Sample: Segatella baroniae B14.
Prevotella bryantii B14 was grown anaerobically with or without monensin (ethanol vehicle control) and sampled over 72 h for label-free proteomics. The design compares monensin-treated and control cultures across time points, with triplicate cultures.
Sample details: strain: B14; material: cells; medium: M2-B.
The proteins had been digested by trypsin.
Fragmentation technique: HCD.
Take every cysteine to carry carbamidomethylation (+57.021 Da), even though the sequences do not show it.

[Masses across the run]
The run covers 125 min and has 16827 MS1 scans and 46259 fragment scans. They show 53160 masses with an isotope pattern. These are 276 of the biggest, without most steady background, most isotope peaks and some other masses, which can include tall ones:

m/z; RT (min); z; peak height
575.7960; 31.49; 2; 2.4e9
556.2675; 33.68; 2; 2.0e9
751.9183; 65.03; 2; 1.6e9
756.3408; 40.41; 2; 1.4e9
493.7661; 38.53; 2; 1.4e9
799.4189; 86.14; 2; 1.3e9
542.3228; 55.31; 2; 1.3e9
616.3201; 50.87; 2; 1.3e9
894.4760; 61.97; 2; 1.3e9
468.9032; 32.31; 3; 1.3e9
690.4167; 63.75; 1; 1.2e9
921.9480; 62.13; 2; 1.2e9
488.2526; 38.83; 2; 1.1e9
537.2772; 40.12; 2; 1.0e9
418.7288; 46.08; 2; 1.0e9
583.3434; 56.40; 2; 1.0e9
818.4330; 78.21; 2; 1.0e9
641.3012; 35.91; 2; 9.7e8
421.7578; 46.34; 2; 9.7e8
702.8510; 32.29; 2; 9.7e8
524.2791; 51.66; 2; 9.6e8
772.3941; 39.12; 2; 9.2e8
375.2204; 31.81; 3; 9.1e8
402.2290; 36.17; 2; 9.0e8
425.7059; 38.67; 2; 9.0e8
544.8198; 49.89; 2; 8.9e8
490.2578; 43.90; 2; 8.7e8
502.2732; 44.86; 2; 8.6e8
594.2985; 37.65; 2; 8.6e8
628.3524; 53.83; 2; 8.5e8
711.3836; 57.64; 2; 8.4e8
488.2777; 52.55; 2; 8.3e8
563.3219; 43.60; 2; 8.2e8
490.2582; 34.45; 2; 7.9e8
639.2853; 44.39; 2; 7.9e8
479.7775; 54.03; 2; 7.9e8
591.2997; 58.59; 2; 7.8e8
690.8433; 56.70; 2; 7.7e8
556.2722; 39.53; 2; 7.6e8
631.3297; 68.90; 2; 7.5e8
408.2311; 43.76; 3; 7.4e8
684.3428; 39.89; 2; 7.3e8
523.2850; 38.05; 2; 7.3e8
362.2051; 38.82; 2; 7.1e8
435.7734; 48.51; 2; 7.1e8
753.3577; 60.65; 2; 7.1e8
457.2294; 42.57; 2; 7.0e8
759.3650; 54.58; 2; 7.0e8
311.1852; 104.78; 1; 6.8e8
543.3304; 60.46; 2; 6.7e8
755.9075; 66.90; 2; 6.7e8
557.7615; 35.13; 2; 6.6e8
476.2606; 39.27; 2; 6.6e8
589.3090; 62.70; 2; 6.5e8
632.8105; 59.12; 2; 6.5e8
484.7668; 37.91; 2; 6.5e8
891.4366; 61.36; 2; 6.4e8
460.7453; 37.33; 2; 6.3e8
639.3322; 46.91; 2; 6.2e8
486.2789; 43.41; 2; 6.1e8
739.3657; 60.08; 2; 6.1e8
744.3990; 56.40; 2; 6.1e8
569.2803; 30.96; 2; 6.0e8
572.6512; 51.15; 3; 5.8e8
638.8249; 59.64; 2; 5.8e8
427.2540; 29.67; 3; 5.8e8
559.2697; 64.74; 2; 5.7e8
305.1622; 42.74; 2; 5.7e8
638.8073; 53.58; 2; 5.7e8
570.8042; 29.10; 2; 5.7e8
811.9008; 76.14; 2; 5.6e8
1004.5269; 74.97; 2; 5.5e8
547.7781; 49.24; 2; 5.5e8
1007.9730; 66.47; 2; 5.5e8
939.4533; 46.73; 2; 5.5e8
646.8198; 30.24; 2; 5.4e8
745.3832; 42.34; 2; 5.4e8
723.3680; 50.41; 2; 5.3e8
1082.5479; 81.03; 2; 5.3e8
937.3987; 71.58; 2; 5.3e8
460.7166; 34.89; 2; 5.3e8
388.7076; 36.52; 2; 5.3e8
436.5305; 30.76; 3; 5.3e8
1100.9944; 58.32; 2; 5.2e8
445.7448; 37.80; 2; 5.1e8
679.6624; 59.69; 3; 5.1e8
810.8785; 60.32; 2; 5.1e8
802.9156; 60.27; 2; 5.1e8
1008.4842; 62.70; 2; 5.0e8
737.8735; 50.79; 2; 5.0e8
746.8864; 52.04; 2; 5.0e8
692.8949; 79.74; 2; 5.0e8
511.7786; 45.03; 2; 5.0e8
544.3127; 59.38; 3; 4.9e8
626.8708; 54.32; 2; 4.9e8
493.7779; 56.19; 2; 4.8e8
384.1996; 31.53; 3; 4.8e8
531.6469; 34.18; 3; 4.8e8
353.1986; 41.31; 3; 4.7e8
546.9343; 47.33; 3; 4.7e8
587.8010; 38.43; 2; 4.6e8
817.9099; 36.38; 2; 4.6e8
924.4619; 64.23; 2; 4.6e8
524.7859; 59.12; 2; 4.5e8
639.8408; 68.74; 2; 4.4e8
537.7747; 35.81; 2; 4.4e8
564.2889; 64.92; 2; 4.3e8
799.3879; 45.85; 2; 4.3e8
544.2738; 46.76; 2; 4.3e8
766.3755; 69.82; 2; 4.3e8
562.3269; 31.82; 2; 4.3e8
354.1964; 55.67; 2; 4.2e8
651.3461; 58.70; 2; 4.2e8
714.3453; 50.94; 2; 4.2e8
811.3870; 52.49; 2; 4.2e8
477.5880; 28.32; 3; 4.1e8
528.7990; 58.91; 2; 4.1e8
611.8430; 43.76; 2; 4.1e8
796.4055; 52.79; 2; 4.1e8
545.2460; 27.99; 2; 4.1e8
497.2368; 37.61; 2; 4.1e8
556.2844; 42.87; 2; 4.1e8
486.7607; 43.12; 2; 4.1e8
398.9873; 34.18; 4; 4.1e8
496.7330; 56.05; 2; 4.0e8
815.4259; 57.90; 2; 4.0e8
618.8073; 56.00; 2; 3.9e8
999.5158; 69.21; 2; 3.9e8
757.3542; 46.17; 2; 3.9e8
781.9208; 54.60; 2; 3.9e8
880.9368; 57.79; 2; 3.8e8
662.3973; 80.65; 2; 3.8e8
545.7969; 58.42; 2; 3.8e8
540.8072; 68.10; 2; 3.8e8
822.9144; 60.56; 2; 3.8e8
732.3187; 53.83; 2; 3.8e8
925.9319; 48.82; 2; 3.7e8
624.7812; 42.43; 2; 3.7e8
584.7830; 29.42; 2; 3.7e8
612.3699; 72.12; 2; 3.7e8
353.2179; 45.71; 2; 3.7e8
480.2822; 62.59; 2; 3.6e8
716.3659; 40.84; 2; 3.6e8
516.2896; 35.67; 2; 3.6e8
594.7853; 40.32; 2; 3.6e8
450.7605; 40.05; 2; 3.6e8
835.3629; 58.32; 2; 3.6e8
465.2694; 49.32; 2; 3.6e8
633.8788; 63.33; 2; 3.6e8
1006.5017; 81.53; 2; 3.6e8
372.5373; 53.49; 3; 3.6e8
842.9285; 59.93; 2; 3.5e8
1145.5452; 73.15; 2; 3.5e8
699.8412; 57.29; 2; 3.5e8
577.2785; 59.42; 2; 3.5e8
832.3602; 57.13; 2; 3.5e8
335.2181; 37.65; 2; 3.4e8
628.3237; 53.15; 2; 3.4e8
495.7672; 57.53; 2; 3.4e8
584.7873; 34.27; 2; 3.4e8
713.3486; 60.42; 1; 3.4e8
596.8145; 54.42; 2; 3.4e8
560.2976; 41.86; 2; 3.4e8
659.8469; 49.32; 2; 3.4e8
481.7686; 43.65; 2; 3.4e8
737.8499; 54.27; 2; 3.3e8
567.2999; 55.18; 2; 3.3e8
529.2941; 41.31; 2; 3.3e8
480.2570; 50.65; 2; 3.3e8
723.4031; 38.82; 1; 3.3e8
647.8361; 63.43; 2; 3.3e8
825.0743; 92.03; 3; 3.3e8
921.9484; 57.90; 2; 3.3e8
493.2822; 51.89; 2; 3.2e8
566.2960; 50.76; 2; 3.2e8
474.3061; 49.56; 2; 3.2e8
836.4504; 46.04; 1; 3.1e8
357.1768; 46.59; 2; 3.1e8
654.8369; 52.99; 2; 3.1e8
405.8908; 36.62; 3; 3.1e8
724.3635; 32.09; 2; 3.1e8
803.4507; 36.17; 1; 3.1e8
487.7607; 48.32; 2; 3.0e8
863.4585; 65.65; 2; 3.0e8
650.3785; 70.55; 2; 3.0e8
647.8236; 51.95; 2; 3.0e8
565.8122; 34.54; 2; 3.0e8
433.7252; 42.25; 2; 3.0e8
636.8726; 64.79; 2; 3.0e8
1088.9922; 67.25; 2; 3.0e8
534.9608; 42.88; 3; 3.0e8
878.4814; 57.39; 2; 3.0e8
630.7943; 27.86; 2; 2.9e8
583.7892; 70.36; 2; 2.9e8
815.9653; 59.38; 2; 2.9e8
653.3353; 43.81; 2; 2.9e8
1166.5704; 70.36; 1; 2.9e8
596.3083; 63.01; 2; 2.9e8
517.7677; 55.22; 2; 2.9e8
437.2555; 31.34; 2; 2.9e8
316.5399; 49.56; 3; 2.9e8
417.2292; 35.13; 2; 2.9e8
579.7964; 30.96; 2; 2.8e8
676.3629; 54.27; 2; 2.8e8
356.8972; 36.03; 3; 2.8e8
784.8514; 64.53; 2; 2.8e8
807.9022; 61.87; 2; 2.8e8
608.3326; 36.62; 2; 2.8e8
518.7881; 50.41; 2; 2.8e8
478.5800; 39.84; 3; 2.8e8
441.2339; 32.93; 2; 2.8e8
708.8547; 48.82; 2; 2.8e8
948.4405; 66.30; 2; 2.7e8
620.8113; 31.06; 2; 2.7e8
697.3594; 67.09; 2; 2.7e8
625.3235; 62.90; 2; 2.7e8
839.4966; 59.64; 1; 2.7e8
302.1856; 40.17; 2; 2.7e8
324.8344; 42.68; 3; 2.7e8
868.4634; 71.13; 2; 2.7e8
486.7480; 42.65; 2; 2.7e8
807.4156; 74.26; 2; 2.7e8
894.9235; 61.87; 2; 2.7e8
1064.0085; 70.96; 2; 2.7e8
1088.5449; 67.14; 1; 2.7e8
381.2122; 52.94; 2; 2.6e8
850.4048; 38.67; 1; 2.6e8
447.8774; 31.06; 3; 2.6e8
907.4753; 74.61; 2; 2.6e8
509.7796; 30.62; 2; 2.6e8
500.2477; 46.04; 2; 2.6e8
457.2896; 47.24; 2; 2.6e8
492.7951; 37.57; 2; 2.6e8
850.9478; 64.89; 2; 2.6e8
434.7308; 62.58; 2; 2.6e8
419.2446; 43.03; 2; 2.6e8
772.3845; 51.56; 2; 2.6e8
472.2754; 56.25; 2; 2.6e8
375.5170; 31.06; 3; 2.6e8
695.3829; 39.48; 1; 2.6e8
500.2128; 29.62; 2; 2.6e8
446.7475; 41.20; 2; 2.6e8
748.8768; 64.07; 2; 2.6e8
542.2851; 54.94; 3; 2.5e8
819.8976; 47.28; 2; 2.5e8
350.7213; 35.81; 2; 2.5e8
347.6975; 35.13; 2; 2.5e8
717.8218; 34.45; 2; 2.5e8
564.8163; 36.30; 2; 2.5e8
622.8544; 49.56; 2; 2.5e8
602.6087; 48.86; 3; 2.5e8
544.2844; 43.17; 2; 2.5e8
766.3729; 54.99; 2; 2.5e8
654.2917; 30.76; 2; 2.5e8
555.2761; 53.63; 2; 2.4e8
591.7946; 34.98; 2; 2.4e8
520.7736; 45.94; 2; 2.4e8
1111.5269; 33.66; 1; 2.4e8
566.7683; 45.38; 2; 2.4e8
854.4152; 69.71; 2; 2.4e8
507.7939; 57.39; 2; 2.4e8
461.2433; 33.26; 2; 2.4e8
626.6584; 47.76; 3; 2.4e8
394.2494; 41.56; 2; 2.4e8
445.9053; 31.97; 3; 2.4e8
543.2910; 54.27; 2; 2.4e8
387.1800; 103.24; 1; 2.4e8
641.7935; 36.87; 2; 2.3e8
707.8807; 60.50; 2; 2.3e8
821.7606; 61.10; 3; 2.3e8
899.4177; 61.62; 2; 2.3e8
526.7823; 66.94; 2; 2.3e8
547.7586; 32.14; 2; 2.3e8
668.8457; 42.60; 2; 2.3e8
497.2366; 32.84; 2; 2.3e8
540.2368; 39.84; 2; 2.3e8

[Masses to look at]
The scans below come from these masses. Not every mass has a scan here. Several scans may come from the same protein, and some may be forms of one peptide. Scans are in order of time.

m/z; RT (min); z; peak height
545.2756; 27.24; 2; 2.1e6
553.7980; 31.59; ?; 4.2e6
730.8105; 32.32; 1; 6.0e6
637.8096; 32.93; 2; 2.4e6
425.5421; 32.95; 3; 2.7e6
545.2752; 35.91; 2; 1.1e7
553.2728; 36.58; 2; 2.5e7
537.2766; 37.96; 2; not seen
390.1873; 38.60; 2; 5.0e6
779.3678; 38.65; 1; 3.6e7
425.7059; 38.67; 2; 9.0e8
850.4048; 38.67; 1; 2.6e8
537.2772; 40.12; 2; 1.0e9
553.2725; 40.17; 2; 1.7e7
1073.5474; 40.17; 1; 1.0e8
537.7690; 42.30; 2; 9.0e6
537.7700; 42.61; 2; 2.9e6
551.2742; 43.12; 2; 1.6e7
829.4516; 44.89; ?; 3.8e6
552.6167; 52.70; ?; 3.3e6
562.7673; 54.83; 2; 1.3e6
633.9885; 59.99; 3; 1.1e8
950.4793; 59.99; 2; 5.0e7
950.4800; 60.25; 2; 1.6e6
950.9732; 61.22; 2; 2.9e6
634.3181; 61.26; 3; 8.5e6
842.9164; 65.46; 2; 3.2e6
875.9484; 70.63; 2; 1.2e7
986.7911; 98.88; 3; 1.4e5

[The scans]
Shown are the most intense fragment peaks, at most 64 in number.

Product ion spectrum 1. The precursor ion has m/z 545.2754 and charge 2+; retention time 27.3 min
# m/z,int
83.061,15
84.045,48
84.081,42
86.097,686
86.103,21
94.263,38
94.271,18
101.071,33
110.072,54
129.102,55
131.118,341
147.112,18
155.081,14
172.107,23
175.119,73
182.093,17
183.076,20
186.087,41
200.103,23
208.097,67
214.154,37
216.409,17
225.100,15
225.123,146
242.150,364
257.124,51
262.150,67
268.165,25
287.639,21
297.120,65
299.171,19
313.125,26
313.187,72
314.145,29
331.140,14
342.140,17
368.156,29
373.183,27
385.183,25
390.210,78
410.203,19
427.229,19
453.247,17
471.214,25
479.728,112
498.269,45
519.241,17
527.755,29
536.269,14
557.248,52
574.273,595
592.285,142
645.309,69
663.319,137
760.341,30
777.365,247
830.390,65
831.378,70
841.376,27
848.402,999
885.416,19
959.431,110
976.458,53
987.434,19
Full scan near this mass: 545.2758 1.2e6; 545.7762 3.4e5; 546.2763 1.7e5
Matches:
1) LQANAW[+15.9949]QSR [90%]
From: Major outer membrane protein OmpA (PBR_1963, D8DWD3, Segatella baroniae)
Peak labels: y7 848.402, immonium L/I 86.097, y4-H2O 574.273, b2 242.150, y6 777.365, b2-NH3 225.123, y4 592.285, y5 663.319, y8-H2O²⁺ 479.728, y8-NH3 959.431, y3 390.210, y1 175.119, b3 313.187, y7-NH3 831.378, y5-H2O 645.309, y2 262.150, y7-H2O 830.390, y8 976.458, int(ANA) 257.124, immonium Q-NH3 84.045, b5 498.269, int(AN) 186.087, a2 214.154, immonium Q 101.071, y6-NH3 760.341, int(QAN) 314.145, y3-NH3 373.183, int(QANA) 385.183, int(QA-CO) 172.107, int(QA) 200.103, y4-H2O²⁺ 287.639, b4 427.229, b4-NH3 410.203, precursor-H2O²⁺ 536.269, int(W[+15.9949]Q) 331.140

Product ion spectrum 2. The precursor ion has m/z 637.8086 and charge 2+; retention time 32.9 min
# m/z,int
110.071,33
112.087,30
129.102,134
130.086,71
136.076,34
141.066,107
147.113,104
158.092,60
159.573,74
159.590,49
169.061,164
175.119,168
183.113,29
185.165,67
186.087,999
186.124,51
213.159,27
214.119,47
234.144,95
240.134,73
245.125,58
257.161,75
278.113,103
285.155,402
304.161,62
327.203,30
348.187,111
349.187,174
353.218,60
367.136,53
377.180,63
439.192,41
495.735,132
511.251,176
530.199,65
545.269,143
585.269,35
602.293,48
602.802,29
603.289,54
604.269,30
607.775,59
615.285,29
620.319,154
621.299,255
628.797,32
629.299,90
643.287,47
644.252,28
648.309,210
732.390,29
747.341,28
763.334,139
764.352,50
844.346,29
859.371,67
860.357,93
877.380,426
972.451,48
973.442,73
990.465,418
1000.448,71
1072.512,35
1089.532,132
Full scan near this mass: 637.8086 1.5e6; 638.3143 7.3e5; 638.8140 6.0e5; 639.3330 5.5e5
Matches:
1) ANVLNDHYNSK [99%]
From: Major outer membrane protein OmpA (PBR_1963, D8DWD3, Segatella baroniae)
Peak labels: b2 186.087, y7 877.380, y8 990.465, b3 285.155, y5 648.309, y4 511.251, b2-NH3 169.061, y9²⁺ 545.269, y6 763.334, y1-H2O 129.102, y8²⁺ 495.735, y9 1089.532, y3 348.187, y1 147.113, int(YN) 278.113, y2 234.144, y7-NH3 860.357, precursor-NH3²⁺ 629.299, a3 257.161, y8-NH3 973.442, y1-NH3 130.086, int(VL-CO) 185.165, y7-H2O 859.371, int(NDHY) 530.199, a2 158.092, int(NDH) 367.136, int(NV-CO) 186.124, y8-H2O 972.451, y10²⁺ 602.293, int(NV) 214.119, y7²⁺ 439.192, y9-NH3 1072.512, immonium Y 136.076, immonium H 110.071, int(NVL) 327.203, b7-NH3 747.341, int(VL) 213.159

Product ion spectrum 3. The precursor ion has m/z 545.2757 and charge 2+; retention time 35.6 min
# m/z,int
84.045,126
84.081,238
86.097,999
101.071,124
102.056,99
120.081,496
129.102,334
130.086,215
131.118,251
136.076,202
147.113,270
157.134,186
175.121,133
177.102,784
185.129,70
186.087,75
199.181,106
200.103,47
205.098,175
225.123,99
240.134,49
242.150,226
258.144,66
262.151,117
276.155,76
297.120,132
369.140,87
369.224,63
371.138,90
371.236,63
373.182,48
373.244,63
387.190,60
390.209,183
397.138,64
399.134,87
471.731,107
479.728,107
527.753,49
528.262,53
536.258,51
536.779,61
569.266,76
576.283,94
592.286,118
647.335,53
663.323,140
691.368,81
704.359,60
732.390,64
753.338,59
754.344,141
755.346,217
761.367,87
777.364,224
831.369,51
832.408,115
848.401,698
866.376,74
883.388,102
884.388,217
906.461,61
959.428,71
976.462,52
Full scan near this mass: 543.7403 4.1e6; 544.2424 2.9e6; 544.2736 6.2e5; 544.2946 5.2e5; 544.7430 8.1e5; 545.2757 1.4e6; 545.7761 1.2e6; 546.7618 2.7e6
The same precursor as scan 1, but 8 min later. The peaks in common include scan 1's y1, y2, y3, y4, y5, y6, y7 and y8.
Matches:
1) LQANAW[+15.9949]QSR [75%]
From: Major outer membrane protein OmpA (PBR_1963, D8DWD3, Segatella baroniae), if the peptide is right
Peak labels: immonium L/I 86.097, y7 848.401, b2 242.150, y6 777.364, y3 390.209, y5 663.323, y1 175.121, immonium Q-NH3 84.045, immonium Q 101.071, y4 592.286, y2 262.151, y8-H2O²⁺ 479.728, b2-NH3 225.123, y8-NH3 959.428, y8 976.462, y7-NH3 831.369, y3-NH3 373.182

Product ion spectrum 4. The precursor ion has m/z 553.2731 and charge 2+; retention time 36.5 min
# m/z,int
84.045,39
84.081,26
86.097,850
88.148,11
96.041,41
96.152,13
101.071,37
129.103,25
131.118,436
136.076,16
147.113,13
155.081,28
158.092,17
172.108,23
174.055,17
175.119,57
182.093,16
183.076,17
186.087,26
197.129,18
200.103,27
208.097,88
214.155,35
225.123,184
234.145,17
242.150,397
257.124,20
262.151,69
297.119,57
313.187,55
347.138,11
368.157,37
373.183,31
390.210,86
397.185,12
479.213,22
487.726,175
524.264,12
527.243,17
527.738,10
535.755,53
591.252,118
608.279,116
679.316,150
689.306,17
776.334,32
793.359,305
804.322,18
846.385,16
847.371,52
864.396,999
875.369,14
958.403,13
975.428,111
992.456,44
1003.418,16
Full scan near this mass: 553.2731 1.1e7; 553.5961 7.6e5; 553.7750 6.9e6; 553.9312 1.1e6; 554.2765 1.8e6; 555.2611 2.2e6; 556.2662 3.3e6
Compared with scan 1, this peptide measures about 16.00 Da heavier. Shared peaks include that scan's b2, b3, y1, y2 and y3. Moved by the same mass: scan 1's y4 to 608.279, y5 to 679.316, y6 to 793.359, y7 to 864.396, y8 to 992.456.
Matches:
1) LQANAW[+31.9898]QSR [90%]
From: Major outer membrane protein OmpA (PBR_1963, D8DWD3, Segatella baroniae)
Peak labels: y7 864.396, immonium L/I 86.097, b2 242.150, y6 793.359, b2-NH3 225.123, y8-H2O²⁺ 487.726, y5 679.316, y4-NH3 591.252, y4 608.279, y8-NH3 975.428, y3 390.210, y2 262.151, y1 175.119, b3 313.187, y7-NH3 847.371, y8 992.456, immonium Q-NH3 84.045, immonium Q 101.071, a2 214.155, y6-NH3 776.334, y3-NH3 373.183, int(QA) 200.103, int(AN) 186.087, int(QA-CO) 172.108, int(ANA) 257.124, y1-NH3 158.092, y7-H2O 846.385, y6²⁺ 397.185, int(W[+31.9898]Q) 347.138

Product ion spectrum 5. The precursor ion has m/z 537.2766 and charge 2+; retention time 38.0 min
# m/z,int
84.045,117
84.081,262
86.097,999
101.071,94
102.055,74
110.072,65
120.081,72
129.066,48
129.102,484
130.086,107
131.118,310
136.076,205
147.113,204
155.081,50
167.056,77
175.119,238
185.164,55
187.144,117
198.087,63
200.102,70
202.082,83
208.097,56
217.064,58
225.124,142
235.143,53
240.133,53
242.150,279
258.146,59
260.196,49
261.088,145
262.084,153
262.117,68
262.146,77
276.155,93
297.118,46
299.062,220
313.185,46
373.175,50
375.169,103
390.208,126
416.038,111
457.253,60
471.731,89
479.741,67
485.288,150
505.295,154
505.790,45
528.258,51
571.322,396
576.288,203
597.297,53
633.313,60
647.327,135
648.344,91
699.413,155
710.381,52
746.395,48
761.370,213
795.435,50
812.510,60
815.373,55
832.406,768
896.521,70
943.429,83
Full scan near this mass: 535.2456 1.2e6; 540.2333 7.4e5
Against scan 1, the neutral mass is about 16.00 Da lighter. Shared peaks include that scan's b2, b3, y1 and y3. Shifted by that mass: scan 1's y4 to 576.288, y5 to 647.327, y6 to 761.370, y7 to 832.406.
Matches:
1) LQANAWQSR [99%]
From: Major outer membrane protein OmpA (PBR_1963, D8DWD3, Segatella baroniae)
Peak labels: immonium L/I 86.097, y7 832.406, b2 242.150, y1 175.119, y6 761.370, y4 576.288, b2-NH3 225.124, y5 647.327, y3 390.208, immonium Q-NH3 84.045, immonium Q 101.071, y8-H2O²⁺ 471.731, y7-NH3 815.373, b3 313.185

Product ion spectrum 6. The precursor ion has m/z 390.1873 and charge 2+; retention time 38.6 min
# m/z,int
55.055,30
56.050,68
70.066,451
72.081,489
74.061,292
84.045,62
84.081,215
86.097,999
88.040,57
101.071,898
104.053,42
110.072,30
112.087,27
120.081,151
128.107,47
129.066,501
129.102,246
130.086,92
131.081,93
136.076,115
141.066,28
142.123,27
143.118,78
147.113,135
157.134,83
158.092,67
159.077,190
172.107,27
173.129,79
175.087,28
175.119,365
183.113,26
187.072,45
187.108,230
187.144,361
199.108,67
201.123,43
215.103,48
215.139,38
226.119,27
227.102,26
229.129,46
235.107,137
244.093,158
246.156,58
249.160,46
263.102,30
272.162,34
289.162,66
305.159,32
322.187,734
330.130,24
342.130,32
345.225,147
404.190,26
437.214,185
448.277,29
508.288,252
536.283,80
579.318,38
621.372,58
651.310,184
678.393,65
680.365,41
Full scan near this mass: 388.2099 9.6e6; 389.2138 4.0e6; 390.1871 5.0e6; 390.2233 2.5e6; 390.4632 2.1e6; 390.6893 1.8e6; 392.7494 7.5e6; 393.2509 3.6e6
Matches:
1) GADVDFR [98%]
From: Major outer membrane protein OmpA (PBR_1963, D8DWD3, Segatella baroniae)
Peak labels: a2 101.071, y2 322.187, b2 129.066, immonium V 72.081, y1 175.119, int(DV-CO) 187.108, int(AD-CO) 159.077, y3 437.214, y5 651.310, b3 244.093, immonium F 120.081, int(DF-CO) 235.107, y4 536.283, y1-NH3 158.092, immonium D 88.040, int(DV) 215.103, int(AD) 187.072, y2-NH3 305.159, int(DF) 263.102, immonium R-NH3 112.087, int(DVD) 330.130

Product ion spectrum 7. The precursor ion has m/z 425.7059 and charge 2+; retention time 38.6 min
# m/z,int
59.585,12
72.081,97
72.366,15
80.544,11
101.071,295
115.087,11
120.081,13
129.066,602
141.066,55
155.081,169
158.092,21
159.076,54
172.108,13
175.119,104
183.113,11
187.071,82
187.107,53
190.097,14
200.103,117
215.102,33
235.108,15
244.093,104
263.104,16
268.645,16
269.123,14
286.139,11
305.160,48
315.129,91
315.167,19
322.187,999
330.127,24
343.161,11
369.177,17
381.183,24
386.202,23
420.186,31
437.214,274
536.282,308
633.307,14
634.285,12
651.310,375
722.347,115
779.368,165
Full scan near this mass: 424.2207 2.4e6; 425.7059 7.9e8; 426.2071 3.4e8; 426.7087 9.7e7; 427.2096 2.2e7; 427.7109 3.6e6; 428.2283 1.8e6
Against scan 6, this peptide measures about 71.04 Da heavier. Recurring here: scan 6's y1, y2, y3, y4 and y5. Moved by the same mass: scan 6's b2 to 200.103 (b3 here), b3 to 315.129 (b4 here).
Matches:
1) AGADVDFR [99%]
From: Major outer membrane protein OmpA (PBR_1963, D8DWD3, Segatella baroniae)
Peak labels: y2 322.187, b2 129.066, y5 651.310, y4 536.282, a2 101.071, y3 437.214, y7 779.368, b3 200.103, y6 722.347, int(GAD) 244.093, y1 175.119, immonium V 72.081, b4 315.129, int(AD) 187.071, int(AD-CO) 159.076, int(DV-CO) 187.107, y2-NH3 305.160, int(DV) 215.102, y3-NH3 420.186, int(DVD) 330.127, y7-H2O²⁺ 381.183, y1-NH3 158.092, int(DF) 263.104, y4²⁺ 268.645, int(DF-CO) 235.108, immonium F 120.081, a3 172.108, y5-NH3 634.285, int(GADV) 343.161, int(ADV) 286.139

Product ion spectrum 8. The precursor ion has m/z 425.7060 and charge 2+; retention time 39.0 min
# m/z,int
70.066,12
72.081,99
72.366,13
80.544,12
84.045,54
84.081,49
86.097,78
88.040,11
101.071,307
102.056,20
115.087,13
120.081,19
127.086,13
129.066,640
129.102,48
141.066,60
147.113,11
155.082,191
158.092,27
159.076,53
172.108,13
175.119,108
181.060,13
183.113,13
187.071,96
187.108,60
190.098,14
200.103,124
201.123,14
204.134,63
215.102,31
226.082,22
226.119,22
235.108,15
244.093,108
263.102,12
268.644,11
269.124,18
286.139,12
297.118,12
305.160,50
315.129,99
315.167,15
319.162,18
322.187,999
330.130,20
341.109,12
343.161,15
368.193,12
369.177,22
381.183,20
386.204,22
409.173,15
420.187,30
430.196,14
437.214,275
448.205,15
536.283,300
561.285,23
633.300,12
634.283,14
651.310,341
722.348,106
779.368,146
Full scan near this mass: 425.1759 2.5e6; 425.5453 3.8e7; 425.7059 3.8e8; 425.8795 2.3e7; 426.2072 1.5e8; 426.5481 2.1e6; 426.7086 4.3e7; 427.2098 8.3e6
Same precursor as scan 7 and at about the same time. The peaks in common include scan 7's y1, y2, y3, y4, y4²⁺, y5, y6 and y7.
Matches:
1) AGADVDFR [99%]
From: Major outer membrane protein OmpA (PBR_1963, D8DWD3, Segatella baroniae)
Peak labels: y2 322.187, b2 129.066, y5 651.310, a2 101.071, y4 536.283, y3 437.214, y7 779.368, b3 200.103, y1 175.119, int(GAD) 244.093, y6 722.348, immonium V 72.081, b4 315.129, int(AD) 187.071, int(DV-CO) 187.108, int(AD-CO) 159.076, y2-NH3 305.160, int(DV) 215.102, y3-NH3 420.187, y1-NH3 158.092, y7-H2O²⁺ 381.183, int(DVD) 330.130, immonium F 120.081, int(GADV) 343.161, int(DF-CO) 235.108, y5-NH3 634.283, a3 172.108, int(ADV) 286.139, b4-H2O 297.118, int(DF) 263.102, y5-H2O 633.300, y4²⁺ 268.644, immonium D 88.040

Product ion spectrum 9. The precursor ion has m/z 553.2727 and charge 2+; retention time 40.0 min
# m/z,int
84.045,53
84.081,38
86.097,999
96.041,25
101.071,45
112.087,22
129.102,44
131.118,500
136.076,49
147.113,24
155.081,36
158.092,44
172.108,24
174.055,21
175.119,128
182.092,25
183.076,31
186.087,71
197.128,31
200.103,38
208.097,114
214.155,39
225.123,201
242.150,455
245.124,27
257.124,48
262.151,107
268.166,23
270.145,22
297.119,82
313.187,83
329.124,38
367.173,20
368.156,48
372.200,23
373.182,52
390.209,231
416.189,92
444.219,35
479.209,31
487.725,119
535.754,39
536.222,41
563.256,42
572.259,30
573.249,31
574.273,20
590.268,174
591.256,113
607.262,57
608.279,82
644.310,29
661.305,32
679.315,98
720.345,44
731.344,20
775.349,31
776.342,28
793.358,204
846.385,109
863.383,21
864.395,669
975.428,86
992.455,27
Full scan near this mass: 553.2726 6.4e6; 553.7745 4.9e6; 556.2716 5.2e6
The same precursor as scan 4, but 3 min later. Recurring here: scan 4's y1, y2, y3, y4, y5, y6, y7 and y8.
Matches:
1) LQANAW[+31.9898]QSR [90%]
From: Major outer membrane protein OmpA (PBR_1963, D8DWD3, Segatella baroniae)
Peak labels: immonium L/I 86.097, y7 864.395, b2 242.150, y3 390.209, y6 793.358, b2-NH3 225.123, y4-H2O 590.268, y1 175.119, y8-H2O²⁺ 487.725, y4-NH3 591.256, y7-H2O 846.385, y2 262.151, y5 679.315, y8-NH3 975.428, b3 313.187, y4 608.279, int(AN) 186.087, immonium Q-NH3 84.045, y3-NH3 373.182, int(ANA) 257.124, immonium Q 101.071, y1-NH3 158.092, a2 214.155, int(QA) 200.103, y5-H2O 661.305, y6-H2O 775.349, y8 992.455, y2-NH3 245.124, int(QA-CO) 172.108, y3-H2O 372.200, immonium R-NH3 112.087

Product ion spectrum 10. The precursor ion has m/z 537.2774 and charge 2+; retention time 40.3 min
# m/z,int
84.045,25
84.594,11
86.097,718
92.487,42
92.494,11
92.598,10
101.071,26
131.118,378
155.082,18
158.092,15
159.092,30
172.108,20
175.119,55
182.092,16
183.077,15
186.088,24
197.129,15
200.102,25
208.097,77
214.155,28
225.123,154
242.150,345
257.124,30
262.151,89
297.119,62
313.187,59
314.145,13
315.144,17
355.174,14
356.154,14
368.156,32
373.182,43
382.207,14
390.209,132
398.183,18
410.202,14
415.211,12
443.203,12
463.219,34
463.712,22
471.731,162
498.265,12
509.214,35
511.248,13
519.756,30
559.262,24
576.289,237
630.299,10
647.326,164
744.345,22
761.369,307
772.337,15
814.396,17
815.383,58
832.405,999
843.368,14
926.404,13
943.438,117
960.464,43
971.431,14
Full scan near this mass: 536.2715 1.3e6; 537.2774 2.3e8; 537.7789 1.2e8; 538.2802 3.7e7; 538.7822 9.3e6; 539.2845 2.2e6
Same precursor as scan 5, but 2 min later. Recurring here: scan 5's b2, b3, y1, y3, y4, y5, y6 and y7.
Matches:
1) LQANAWQSR [99%]
From: Major outer membrane protein OmpA (PBR_1963, D8DWD3, Segatella baroniae)
Peak labels: y7 832.405, immonium L/I 86.097, b2 242.150, y6 761.369, y4 576.289, y5 647.326, y8-H2O²⁺ 471.731, b2-NH3 225.123, y3 390.209, y8-NH3 943.438, y2 262.151, b3 313.187, y7-NH3 815.383, y1 175.119, y8 960.464, y3-NH3 373.182, int(ANA) 257.124, immonium W 159.092, a2 214.155, immonium Q 101.071, immonium Q-NH3 84.045, int(QA) 200.102, int(AN) 186.088, y4-NH3 559.262, y6-NH3 744.345, int(QA-CO) 172.108, y7-H2O 814.396, int(WQ) 315.144, y1-NH3 158.092, b4-NH3 410.202, int(QAN) 314.145, b5 498.265, int(ANAW) 443.203, y5-NH3 630.299

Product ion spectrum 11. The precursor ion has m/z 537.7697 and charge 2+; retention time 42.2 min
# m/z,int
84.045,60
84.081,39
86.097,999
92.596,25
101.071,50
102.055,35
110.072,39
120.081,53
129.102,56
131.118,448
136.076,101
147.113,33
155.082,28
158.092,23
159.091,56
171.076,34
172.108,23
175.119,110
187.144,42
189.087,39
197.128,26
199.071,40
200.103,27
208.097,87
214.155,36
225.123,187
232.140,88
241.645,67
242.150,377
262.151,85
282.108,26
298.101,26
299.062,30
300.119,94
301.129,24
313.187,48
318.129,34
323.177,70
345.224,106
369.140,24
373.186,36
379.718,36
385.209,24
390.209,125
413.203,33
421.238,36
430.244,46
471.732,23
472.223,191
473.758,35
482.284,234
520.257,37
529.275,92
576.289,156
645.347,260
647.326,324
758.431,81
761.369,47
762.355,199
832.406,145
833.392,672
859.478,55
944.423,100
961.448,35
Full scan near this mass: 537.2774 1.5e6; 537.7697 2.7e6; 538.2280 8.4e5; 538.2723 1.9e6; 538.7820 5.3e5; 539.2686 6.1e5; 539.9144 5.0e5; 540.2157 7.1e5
Compared with scan 10, the neutral mass is about 0.98 Da heavier. Recurring here: that scan's b2, b3, y1, y2, y3, y4 and y5. Moved by the same mass: that scan's y6 to 762.355, y7 to 833.392, y8 to 961.448.
Matches:
1) LQAN[+0.9840]AWQSR [99%]
From: Major outer membrane protein OmpA (PBR_1963, D8DWD3, Segatella baroniae)
Peak labels: immonium L/I 86.097, y7 833.392, b2 242.150, y5 647.326, y6 762.355, y8-H2O²⁺ 472.223, b2-NH3 225.123, y4 576.289, y3 390.209, y1 175.119, y8-NH3 944.423, y2 262.151, immonium Q-NH3 84.045, immonium W 159.091, immonium Q 101.071, b3 313.187, a2 214.155, y3-NH3 373.186, y8 961.448, int(QA) 200.103, y1-NH3 158.092, int(QA-CO) 172.108

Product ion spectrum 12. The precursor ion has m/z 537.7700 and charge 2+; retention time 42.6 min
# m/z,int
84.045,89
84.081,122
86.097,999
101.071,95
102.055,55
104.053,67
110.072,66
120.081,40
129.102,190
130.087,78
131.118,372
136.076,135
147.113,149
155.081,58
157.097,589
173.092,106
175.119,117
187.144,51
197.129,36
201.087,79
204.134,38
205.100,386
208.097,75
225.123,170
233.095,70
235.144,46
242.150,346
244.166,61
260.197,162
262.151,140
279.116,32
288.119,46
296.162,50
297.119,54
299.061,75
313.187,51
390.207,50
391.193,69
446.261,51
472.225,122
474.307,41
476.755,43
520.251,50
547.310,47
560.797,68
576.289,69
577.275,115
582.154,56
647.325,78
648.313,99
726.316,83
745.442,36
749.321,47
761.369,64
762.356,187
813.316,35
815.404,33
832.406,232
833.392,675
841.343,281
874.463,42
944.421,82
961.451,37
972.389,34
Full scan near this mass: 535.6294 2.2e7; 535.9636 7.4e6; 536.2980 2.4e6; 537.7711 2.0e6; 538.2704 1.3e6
Same precursor as scan 11 and at about the same time. Shared peaks include scan 11's y1, y2, y3, y4, y5, y6, y7 and y8.
Matches:
1) LQAN[+0.9840]AWQSR [70%]
2) LQANAWQ[+0.9840]SR [25%]
From: Major outer membrane protein OmpA (PBR_1963, D8DWD3, Segatella baroniae)
Peak labels (best match): immonium L/I 86.097, y7 833.392, b2 242.150, y6 762.356, b2-NH3 225.123, y2 262.151, y8-H2O²⁺ 472.225, y1 175.119, immonium Q 101.071, immonium Q-NH3 84.045, y8-NH3 944.421, y5 647.325, y4 576.289, b3 313.187, y3 390.207, b3-NH3 296.162, y8 961.451

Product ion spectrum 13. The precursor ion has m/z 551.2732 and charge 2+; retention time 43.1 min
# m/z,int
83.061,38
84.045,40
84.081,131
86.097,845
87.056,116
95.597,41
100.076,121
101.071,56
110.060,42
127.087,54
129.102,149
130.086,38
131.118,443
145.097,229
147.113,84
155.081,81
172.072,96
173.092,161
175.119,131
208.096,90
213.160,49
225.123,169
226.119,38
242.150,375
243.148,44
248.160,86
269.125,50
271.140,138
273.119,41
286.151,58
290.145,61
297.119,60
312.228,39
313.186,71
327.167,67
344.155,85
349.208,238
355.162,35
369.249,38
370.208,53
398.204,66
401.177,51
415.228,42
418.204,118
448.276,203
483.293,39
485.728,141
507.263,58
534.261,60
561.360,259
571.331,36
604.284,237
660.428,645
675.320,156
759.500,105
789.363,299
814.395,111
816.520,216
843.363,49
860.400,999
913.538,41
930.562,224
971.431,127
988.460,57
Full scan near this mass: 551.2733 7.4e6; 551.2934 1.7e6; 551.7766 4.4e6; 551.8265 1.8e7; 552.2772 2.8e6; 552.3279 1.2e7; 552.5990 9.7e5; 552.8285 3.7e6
Compared with scan 10, this peptide measures about 27.99 Da heavier. The peaks in common include that scan's b2, b3 and y1. Moved by the same mass: scan 10's y2 to 290.145, y3 to 418.204, y4 to 604.284, y5 to 675.320, y6 to 789.363.
Matches:
1) LQANAWQS[+27.9949]R [90%]
From: Major outer membrane protein OmpA (PBR_1963, D8DWD3, Segatella baroniae)
Peak labels: y7 860.400, immonium L/I 86.097, b2 242.150, y6 789.363, y4 604.284, b2-NH3 225.123, y5 675.320, y8-H2O²⁺ 485.728, y1 175.119, y8-NH3 971.431, y3 418.204, immonium N 87.056, b3 313.186, y2 290.145, y8 988.460, immonium Q 101.071, y3-NH3 401.177, y2-NH3 273.119, immonium Q-NH3 84.045

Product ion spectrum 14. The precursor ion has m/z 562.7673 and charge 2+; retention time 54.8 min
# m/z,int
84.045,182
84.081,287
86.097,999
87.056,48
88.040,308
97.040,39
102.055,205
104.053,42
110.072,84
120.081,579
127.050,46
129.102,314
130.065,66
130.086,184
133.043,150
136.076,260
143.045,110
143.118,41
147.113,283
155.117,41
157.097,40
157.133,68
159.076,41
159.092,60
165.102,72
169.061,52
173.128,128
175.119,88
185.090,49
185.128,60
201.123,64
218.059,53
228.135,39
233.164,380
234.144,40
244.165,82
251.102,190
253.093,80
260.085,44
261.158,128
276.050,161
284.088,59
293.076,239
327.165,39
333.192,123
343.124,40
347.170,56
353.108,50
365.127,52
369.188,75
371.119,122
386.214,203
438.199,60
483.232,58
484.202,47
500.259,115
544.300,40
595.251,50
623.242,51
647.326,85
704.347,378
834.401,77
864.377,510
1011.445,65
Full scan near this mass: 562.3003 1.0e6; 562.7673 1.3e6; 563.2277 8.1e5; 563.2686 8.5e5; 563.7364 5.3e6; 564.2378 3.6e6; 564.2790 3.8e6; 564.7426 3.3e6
Matches:
1) LFCGFNPNR [99%]
From: Major outer membrane protein OmpA (PBR_1963, D8DWD3, Segatella baroniae)
Peak labels: immonium L/I 86.097, immonium F 120.081, y7 864.377, a2 233.164, y6 704.347, y3 386.214, immonium C(cam) 133.043, b2 261.158, y4 500.259, y1 175.119, y5 647.326, y3-NH3 369.188, y8 1011.445, y4-NH3 483.232, int(CG) 218.059, int(FCG) 365.127, immonium N 87.056

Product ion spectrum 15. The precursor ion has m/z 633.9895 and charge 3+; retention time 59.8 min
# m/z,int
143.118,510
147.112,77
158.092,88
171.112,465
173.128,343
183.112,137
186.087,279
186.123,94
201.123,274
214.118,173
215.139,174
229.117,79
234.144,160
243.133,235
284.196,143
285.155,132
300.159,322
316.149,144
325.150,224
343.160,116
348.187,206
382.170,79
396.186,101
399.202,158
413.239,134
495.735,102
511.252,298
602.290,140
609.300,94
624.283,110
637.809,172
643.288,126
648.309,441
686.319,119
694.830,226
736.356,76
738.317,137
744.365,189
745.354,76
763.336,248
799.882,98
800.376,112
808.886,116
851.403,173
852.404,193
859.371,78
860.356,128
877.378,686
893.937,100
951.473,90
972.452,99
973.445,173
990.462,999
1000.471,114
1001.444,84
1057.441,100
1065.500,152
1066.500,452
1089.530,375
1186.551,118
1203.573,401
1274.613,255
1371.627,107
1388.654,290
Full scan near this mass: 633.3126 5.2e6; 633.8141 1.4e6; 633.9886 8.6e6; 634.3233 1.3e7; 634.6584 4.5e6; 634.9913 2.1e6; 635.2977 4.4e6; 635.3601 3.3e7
Against scan 2, the neutral mass is about 625.34 Da heavier. The peaks in common include scan 2's y4, y5, y6, y7, y8, y8²⁺, y9 and y10²⁺.
Matches:
1) IGIEVNANVLNDHYNSK [99%]
From: Major outer membrane protein OmpA (PBR_1963, D8DWD3, Segatella baroniae)
Peak labels: y8 990.462, y7 877.378, a2 143.118, b2 171.112, y5 648.309, y10 1203.573, y9 1089.530, y4 511.252, y12 1388.654, int(NA) 186.087, int(EV-CO) 201.123, y11 1274.613, y6 763.336, int(IE) 243.133, y12²⁺ 694.830, int(EVN-H2O) 325.150, y3 348.187, y13²⁺ 744.365, int(IE-CO) 215.139, y8-NH3 973.445, int(VN) 214.118, y11²⁺ 637.809, y2 234.144, b3 284.196, y10²⁺ 602.290, b4 413.239, int(VNA) 285.155, y7-NH3 860.356, y12-NH3²⁺ 686.319, y10-NH3 1186.551, int(EVN) 343.160, y14²⁺ 808.886, y14-NH3²⁺ 800.376, y12-NH3 1371.627, y8²⁺ 495.735, y16²⁺ 893.937, y8-H2O 972.452, y14-H2O²⁺ 799.882, int(VN-CO) 186.123, int(NA-CO) 158.092, y6²⁺ 382.170, int(EV) 229.117, y7-H2O 859.371, y1 147.112

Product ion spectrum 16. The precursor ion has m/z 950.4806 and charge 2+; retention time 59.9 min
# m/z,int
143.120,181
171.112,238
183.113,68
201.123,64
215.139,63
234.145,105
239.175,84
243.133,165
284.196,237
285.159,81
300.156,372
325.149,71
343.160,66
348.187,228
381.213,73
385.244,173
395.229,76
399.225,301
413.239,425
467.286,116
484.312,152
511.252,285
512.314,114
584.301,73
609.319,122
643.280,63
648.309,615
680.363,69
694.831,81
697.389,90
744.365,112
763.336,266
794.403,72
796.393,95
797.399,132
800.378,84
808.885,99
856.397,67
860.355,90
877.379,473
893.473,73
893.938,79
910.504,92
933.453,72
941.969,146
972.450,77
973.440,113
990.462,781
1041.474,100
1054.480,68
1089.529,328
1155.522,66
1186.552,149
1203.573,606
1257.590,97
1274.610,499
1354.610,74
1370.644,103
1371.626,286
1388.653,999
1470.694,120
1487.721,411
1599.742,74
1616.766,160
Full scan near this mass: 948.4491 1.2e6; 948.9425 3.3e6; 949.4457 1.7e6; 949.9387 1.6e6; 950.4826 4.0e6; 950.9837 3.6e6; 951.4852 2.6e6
Same neutral mass as scan 15, in a different charge state and at about the same time. Recurring here: scan 15's y9, y10, y11, y12, y12²⁺, y13²⁺, y14²⁺ and y16²⁺.
Matches:
1) IGIEVNANVLNDHYNSK [99%]
From: Major outer membrane protein OmpA (PBR_1963, D8DWD3, Segatella baroniae)
Peak labels: y12 1388.653, y8 990.462, y5 648.309, y10 1203.573, y11 1274.610, y7 877.379, b4 413.239, y13 1487.721, int(GIE) 300.156, y9 1089.529, int(GIEV) 399.225, y12-NH3 1371.626, y4 511.252, y6 763.336, b2 171.112, b3 284.196, y3 348.187, a2 143.120, a4 385.244, int(IE) 243.133, y14 1616.766, y10-NH3 1186.552, precursor-NH3²⁺ 941.969, b6-NH3 609.319, y13-NH3 1470.694, y8-NH3 973.440, y13²⁺ 744.365, y2 234.145, y12-H2O 1370.644, y14²⁺ 808.885, y11-NH3 1257.590, b9 910.504, y7-NH3 860.355, b7 697.389, y14-NH3²⁺ 800.378, y12²⁺ 694.831, y16²⁺ 893.938, y8-H2O 972.450, b4-H2O 395.229, y14-NH3 1599.742, b9-NH3 893.473, b8-NH3 794.403, int(EVN-H2O) 325.149, b7-NH3 680.363, int(EVN) 343.160, int(IE-CO) 215.139

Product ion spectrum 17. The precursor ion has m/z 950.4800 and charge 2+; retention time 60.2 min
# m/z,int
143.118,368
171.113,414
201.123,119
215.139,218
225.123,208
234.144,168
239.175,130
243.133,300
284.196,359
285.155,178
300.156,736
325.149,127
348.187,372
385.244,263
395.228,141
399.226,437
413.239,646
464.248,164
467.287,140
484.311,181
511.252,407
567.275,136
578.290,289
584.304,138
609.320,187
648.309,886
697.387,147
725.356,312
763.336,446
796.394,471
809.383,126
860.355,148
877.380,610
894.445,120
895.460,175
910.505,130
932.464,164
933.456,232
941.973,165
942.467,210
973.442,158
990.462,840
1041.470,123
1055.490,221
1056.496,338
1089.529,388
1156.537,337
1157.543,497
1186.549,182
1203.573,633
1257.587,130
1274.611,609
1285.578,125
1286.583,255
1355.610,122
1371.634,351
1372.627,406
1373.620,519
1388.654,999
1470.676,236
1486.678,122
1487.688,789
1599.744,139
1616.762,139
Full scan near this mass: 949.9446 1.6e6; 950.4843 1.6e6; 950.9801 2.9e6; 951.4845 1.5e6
The same precursor as scan 16 and at about the same time. Recurring here: scan 16's y6, y7, y8, y9, y10, y11, y12 and y14.
Matches:
1) IGIEVNANVLNDHYNSK [99%]
From: Major outer membrane protein OmpA (PBR_1963, D8DWD3, Segatella baroniae)
Peak labels: y12 1388.654, y5 648.309, y8 990.462, b4 413.239, y10 1203.573, y7 877.380, y11 1274.611, y12-NH3+2i 1373.620, y6 763.336, int(GIEV) 399.226, b2 171.113, y4 511.252, y12-NH3+i 1372.627, y9 1089.529, y3 348.187, a2 143.118, b3 284.196, y12-NH3 1371.634, a4 385.244, precursor-NH3²⁺+i 942.467, b6-NH3 609.320, y10-NH3 1186.549, int(VNA) 285.155, y2 234.144, precursor-NH3²⁺ 941.973, y8-NH3 973.442, y7-NH3 860.355, b7 697.387, b4-H2O 395.228, y14 1616.762, y14-NH3 1599.744, b9 910.505, y11-NH3 1257.587
Likely interfering peptide: ELGLNSETCVAFNTTSR, charge 2, m/z 949.95; its peaks: b2 243.133, b3 300.156, y4 464.248, y5 578.290, y6 725.356, y7 796.394, y8 895.460, y9 1055.490, y10 1156.537, y11 1285.578

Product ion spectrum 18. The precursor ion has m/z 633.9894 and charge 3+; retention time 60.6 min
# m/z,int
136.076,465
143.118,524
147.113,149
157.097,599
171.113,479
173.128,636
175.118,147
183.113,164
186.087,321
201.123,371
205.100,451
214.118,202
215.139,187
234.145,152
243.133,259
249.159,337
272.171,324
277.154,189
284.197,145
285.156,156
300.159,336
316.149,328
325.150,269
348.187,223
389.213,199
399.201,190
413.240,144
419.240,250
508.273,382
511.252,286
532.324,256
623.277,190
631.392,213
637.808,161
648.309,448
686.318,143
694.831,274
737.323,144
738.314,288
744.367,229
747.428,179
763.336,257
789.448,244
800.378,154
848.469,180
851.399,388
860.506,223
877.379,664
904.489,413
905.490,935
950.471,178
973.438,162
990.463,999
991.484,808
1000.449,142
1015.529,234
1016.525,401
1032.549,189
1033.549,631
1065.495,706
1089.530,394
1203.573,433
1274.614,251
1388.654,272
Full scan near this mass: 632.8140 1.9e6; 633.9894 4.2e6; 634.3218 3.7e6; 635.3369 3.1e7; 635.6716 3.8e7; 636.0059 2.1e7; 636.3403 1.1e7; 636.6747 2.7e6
Same neutral mass as scan 16, in a different charge state. Recurring here: that scan's y7, y8, y9, y10, y11, y12, y12²⁺ and y13²⁺.
Matches:
1) IGIEVNANVLNDHYNSK [99%]
From: Major outer membrane protein OmpA (PBR_1963, D8DWD3, Segatella baroniae)
Peak labels: y8 990.463, y7 877.379, a2 143.118, b2 171.113, immonium Y 136.076, y5 648.309, y10 1203.573, y9 1089.530, y5-NH3²⁺ 316.149, y4 511.252, y12²⁺ 694.831, y12 1388.654, y6 763.336, y11 1274.614, y13²⁺ 744.367, y3 348.187, int(VNAN) 399.201, y8-NH3 973.438, y11²⁺ 637.808, int(VNA) 285.156, y14-NH3²⁺ 800.378, y2 234.145, y1 147.113, b3 284.197, b4 413.240, y12-NH3²⁺ 686.318

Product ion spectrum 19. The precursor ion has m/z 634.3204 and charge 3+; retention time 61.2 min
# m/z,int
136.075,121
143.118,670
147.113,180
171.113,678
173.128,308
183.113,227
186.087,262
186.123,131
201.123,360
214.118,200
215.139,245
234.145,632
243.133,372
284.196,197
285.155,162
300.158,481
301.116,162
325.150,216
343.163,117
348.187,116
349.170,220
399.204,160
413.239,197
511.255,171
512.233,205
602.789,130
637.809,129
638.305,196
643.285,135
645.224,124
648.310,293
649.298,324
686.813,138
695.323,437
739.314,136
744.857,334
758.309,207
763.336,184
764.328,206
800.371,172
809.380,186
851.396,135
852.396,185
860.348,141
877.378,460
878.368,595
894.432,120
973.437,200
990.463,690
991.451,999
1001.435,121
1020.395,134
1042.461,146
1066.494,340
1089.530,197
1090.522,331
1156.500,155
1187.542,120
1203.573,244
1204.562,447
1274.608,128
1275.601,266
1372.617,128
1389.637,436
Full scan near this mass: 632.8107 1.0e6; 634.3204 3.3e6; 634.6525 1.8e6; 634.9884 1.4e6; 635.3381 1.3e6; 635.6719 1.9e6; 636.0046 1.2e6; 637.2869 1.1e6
Against scan 15, this peptide measures about 0.99 Da heavier. Recurring here: that scan's y2, y3, y4, y5, y6, y7, y8 and y9. Shifted by that mass, divided by the ion's charge: scan 15's y10 to 1204.562, y10²⁺ to 602.789, y11 to 1275.601, y11²⁺ to 638.305, y12 to 1389.637.
Matches:
1) IGIEVNAN[+0.9840]VLNDHYNSK [70%]
2) IGIEVNANVLN[+0.9840]DHYNSK [15%]
From: Major outer membrane protein OmpA (PBR_1963, D8DWD3, Segatella baroniae)
Peak labels (best match): y8 990.463, b2 171.113, a2 143.118, y2 234.145, int(GIE) 300.158, y7 877.378, y10 1204.562, y12²⁺ 695.323, y12 1389.637, int(IE) 243.133, y13²⁺ 744.857, y5 648.310, y11 1275.601, int(NA) 186.087, int(IE-CO) 215.139, int(EVN-H2O) 325.150, y8-NH3 973.437, int(VN) 214.118, b4 413.239, b3 284.196, y9 1089.530, y11²⁺ 638.305, y14²⁺ 809.380, y6 763.336, y1 147.113, y14-H2O²⁺ 800.371, y4 511.255, int(VNA) 285.155, int(NAN[+0.9840]) 301.116, y7-NH3 860.348, y12-NH3²⁺ 686.813, int(VN-CO) 186.123, y10²⁺ 602.789, y12-NH3 1372.617, immonium Y 136.075, y10-NH3 1187.542, y16²⁺ 894.432, int(EVN) 343.163, y3 348.187

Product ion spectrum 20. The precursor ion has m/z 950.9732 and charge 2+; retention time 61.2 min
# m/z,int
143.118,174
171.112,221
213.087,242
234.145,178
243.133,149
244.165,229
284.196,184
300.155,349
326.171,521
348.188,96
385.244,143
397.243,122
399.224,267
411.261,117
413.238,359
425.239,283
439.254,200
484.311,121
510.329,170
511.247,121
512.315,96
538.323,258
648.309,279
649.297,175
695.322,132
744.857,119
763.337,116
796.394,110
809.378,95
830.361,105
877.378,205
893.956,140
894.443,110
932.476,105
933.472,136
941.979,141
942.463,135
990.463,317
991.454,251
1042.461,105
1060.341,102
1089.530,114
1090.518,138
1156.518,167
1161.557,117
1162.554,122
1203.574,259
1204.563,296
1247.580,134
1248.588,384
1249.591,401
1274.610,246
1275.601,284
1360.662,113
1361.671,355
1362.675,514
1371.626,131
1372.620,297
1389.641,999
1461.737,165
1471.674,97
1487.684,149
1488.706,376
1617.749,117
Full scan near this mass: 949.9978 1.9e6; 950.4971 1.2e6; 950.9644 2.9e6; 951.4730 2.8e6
Compared with scan 15, the neutral mass is about 0.99 Da heavier. Recurring here: scan 15's y2, y3, y4, y5, y6, y7, y8 and y9. Moved by the same mass, divided by the ion's charge: scan 15's y10 to 1204.563, y11 to 1275.601, y12 to 1389.641, y12²⁺ to 695.322, y13²⁺ to 744.857.
Matches:
1) IGIEVNAN[+0.9840]VLNDHYNSK [65%]
2) IGIEVN[+0.9840]ANVLNDHYNSK [30%]
From: Major outer membrane protein OmpA (PBR_1963, D8DWD3, Segatella baroniae)
Peak labels (best match): y12 1389.641, y13 1488.706, b4 413.238, int(GIE) 300.155, y8 990.463, y12-NH3 1372.620, y10 1204.563, y11 1275.601, y5 648.309, int(GIEV) 399.224, b2 171.112, y7 877.378, b3 284.196, y2 234.145, a2 143.118, int(IE) 243.133, a4 385.244, precursor-NH3²⁺ 942.463, y12²⁺ 695.322, y12-H2O 1371.626, y4 511.247, y13²⁺ 744.857, y14 1617.749, y6 763.337, y9 1089.530, y13-NH3 1471.674, y3 348.188, y14²⁺ 809.378

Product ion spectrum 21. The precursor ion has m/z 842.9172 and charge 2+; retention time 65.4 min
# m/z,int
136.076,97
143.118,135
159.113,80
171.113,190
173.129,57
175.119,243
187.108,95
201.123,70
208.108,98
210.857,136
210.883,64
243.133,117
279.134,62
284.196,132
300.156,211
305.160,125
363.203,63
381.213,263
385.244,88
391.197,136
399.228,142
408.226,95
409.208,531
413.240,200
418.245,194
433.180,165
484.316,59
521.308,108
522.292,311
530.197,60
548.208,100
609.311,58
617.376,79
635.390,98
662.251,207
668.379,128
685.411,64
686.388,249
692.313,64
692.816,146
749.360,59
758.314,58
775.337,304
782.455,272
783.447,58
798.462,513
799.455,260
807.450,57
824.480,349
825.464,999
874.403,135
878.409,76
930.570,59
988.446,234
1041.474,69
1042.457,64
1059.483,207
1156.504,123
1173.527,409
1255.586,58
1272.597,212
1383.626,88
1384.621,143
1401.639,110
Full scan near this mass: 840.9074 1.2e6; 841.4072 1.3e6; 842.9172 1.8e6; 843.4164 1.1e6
Relative to scan 17, this peptide measures about 215.13 Da lighter. Recurring here: that scan's b2, b3 and b4. Moved by the same mass: that scan's y5 to 433.180 (y3 here), y6 to 548.208 (y4 here), y7 to 662.251 (y5 here), y8 to 775.337 (y6 here), y9 to 874.403 (y7 here).
Matches:
1) IGIEVNANVLNDHYN [99%]
From: Major outer membrane protein OmpA (PBR_1963, D8DWD3, Segatella baroniae)
Peak labels: y10 1173.527, y6 775.337, y8 988.446, y11 1272.597, int(GIE) 300.156, y5 662.251, y9 1059.483, b4 413.240, b2 171.113, y3 433.180, y12-NH3 1384.621, a2 143.118, y7 874.403, b3 284.196, y10-NH3 1156.504, y12 1401.639, y4 548.208, immonium Y 136.076, a4 385.244, y12-H2O 1383.626, y9-H2O 1041.474, y12-H2O²⁺ 692.313, y9-NH3 1042.457, y4-H2O 530.197, y6-NH3 758.314

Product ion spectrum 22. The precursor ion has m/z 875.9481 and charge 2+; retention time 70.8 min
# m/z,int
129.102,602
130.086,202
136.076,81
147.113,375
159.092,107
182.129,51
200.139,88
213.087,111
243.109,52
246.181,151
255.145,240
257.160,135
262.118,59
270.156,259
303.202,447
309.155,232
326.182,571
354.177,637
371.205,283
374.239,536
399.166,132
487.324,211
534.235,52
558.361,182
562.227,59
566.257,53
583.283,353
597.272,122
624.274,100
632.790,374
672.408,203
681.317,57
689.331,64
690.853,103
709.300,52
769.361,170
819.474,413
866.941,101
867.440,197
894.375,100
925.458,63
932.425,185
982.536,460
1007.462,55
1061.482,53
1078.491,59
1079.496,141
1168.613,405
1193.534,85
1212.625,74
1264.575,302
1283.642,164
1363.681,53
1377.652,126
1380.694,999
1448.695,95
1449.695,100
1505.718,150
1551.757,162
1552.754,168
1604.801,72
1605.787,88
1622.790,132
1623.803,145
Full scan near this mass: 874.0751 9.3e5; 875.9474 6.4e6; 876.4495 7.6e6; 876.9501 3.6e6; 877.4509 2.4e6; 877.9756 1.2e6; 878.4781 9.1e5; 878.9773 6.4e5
Matches:
1) KAGNPDWYFNALAGVK [99%]
From: Major outer membrane protein OmpA (PBR_1963, D8DWD3, Segatella baroniae)
Peak labels: y12 1380.694, b4-NH3 354.177, y1-H2O 129.102, y4 374.239, y9 982.536, y3 303.202, y8 819.474, y10 1168.613, y1 147.113, b11²⁺ 632.790, b6 583.283, b11 1264.575, b4 371.205, y5 487.324, y7 672.408, y1-NH3 130.086, precursor-NH3²⁺ 867.440, b8 932.425, y6 558.361, b7 769.361, y14+i 1552.754, y11 1283.642, y14 1551.757, y2 246.181, b14 1505.718, y15+i 1623.803, b9 1079.496, b3 257.160, y15 1622.790, int(PDW) 399.166, b12 1377.652, b10²⁺ 597.272, int(PD) 213.087, immonium W 159.092, y12²⁺ 690.853, precursor-H2O²⁺ 866.941, b11-NH3²⁺ 624.274, b13+i 1449.695, b13 1448.695, b2 200.139, b10 1193.534, immonium Y 136.076, b12²⁺ 689.331, int(FN) 262.118, int(PDWY) 562.227, b6-NH3 566.257, b9-H2O 1061.482, int(PDWYF) 709.300, int(AGN) 243.109, b2-H2O 182.129

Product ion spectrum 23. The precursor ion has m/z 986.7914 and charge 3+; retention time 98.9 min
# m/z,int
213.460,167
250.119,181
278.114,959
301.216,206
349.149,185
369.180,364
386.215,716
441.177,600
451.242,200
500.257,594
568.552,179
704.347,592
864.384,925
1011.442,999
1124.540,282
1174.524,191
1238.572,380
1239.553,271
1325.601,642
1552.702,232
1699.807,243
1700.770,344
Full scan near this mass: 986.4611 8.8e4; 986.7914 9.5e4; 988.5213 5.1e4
Matches:
1) YNYVAPGVDFMFNLSNLFCGFNPNR via the M+2 peak [98%]
From: Major outer membrane protein OmpA (PBR_1963, D8DWD3, Segatella baroniae)
Peak labels: y8 1011.442, b2 278.114, y7 864.384, y3 386.215, y11 1325.601, b3 441.177, y4 500.257, y6 704.347, y10 1238.572, int(PGVD) 369.180, b15-H2O 1700.770, y9 1124.540, b11-H2O 1239.553, y14 1699.807, a2 250.119

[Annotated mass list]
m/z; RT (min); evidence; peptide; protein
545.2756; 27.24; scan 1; LQANAW[+15.9949]QSR; Major outer membrane protein OmpA (D8DWD3)
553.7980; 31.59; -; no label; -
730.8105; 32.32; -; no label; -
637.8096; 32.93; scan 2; ANVLNDHYNSK; Major outer membrane protein OmpA (D8DWD3)
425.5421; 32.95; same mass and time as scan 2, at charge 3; ANVLNDHYNSK; Major outer membrane protein OmpA (D8DWD3)
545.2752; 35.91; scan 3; LQANAW[+15.9949]QSR (uncertain); Major outer membrane protein OmpA (D8DWD3), if the peptide is right
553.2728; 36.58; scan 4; LQANAW[+31.9898]QSR; Major outer membrane protein OmpA (D8DWD3)
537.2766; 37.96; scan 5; LQANAWQSR; Major outer membrane protein OmpA (D8DWD3)
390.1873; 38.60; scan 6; GADVDFR; Major outer membrane protein OmpA (D8DWD3)
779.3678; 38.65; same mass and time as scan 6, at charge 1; GADVDFR; Major outer membrane protein OmpA (D8DWD3)
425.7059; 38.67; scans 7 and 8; AGADVDFR; Major outer membrane protein OmpA (D8DWD3)
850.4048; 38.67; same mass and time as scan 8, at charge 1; AGADVDFR; Major outer membrane protein OmpA (D8DWD3)
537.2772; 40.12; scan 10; LQANAWQSR; Major outer membrane protein OmpA (D8DWD3)
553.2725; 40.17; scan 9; LQANAW[+31.9898]QSR; Major outer membrane protein OmpA (D8DWD3)
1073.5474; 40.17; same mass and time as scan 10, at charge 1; LQANAWQSR; Major outer membrane protein OmpA (D8DWD3)
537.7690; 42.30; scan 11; LQAN[+0.9840]AWQSR; Major outer membrane protein OmpA (D8DWD3)
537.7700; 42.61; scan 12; LQAN[+0.9840]AWQSR (site uncertain); Major outer membrane protein OmpA (D8DWD3)
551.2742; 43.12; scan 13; LQANAWQS[+27.9949]R; Major outer membrane protein OmpA (D8DWD3)
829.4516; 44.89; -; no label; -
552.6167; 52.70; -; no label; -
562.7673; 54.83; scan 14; LFCGFNPNR; Major outer membrane protein OmpA (D8DWD3)
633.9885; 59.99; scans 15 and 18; IGIEVNANVLNDHYNSK; Major outer membrane protein OmpA (D8DWD3)
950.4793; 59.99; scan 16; IGIEVNANVLNDHYNSK; Major outer membrane protein OmpA (D8DWD3)
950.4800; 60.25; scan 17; IGIEVNANVLNDHYNSK; Major outer membrane protein OmpA (D8DWD3)
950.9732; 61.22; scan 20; IGIEVNAN[+0.9840]VLNDHYNSK (site uncertain); Major outer membrane protein OmpA (D8DWD3)
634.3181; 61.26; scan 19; IGIEVNAN[+0.9840]VLNDHYNSK (site uncertain); Major outer membrane protein OmpA (D8DWD3)
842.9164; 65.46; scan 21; IGIEVNANVLNDHYN; Major outer membrane protein OmpA (D8DWD3)
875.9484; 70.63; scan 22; KAGNPDWYFNALAGVK; Major outer membrane protein OmpA (D8DWD3)
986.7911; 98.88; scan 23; YNYVAPGVDFMFNLSNLFCGFNPNR via the M+2 peak; Major outer membrane protein OmpA (D8DWD3)

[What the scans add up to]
- Scans 1, 2, 4, 5, 6, 7, 8, 9, 10, 11, 12, 13, 14, 15, 16, 17, 18, 19, 20, 21, 22 and 23: 9 peptides of Major outer membrane protein OmpA (PBR_1963, D8DWD3, Segatella baroniae). These scans cover residues 76-84, 98-122, 180-187 and 194-226 of its 373 residues. Scan 3 may belong here too.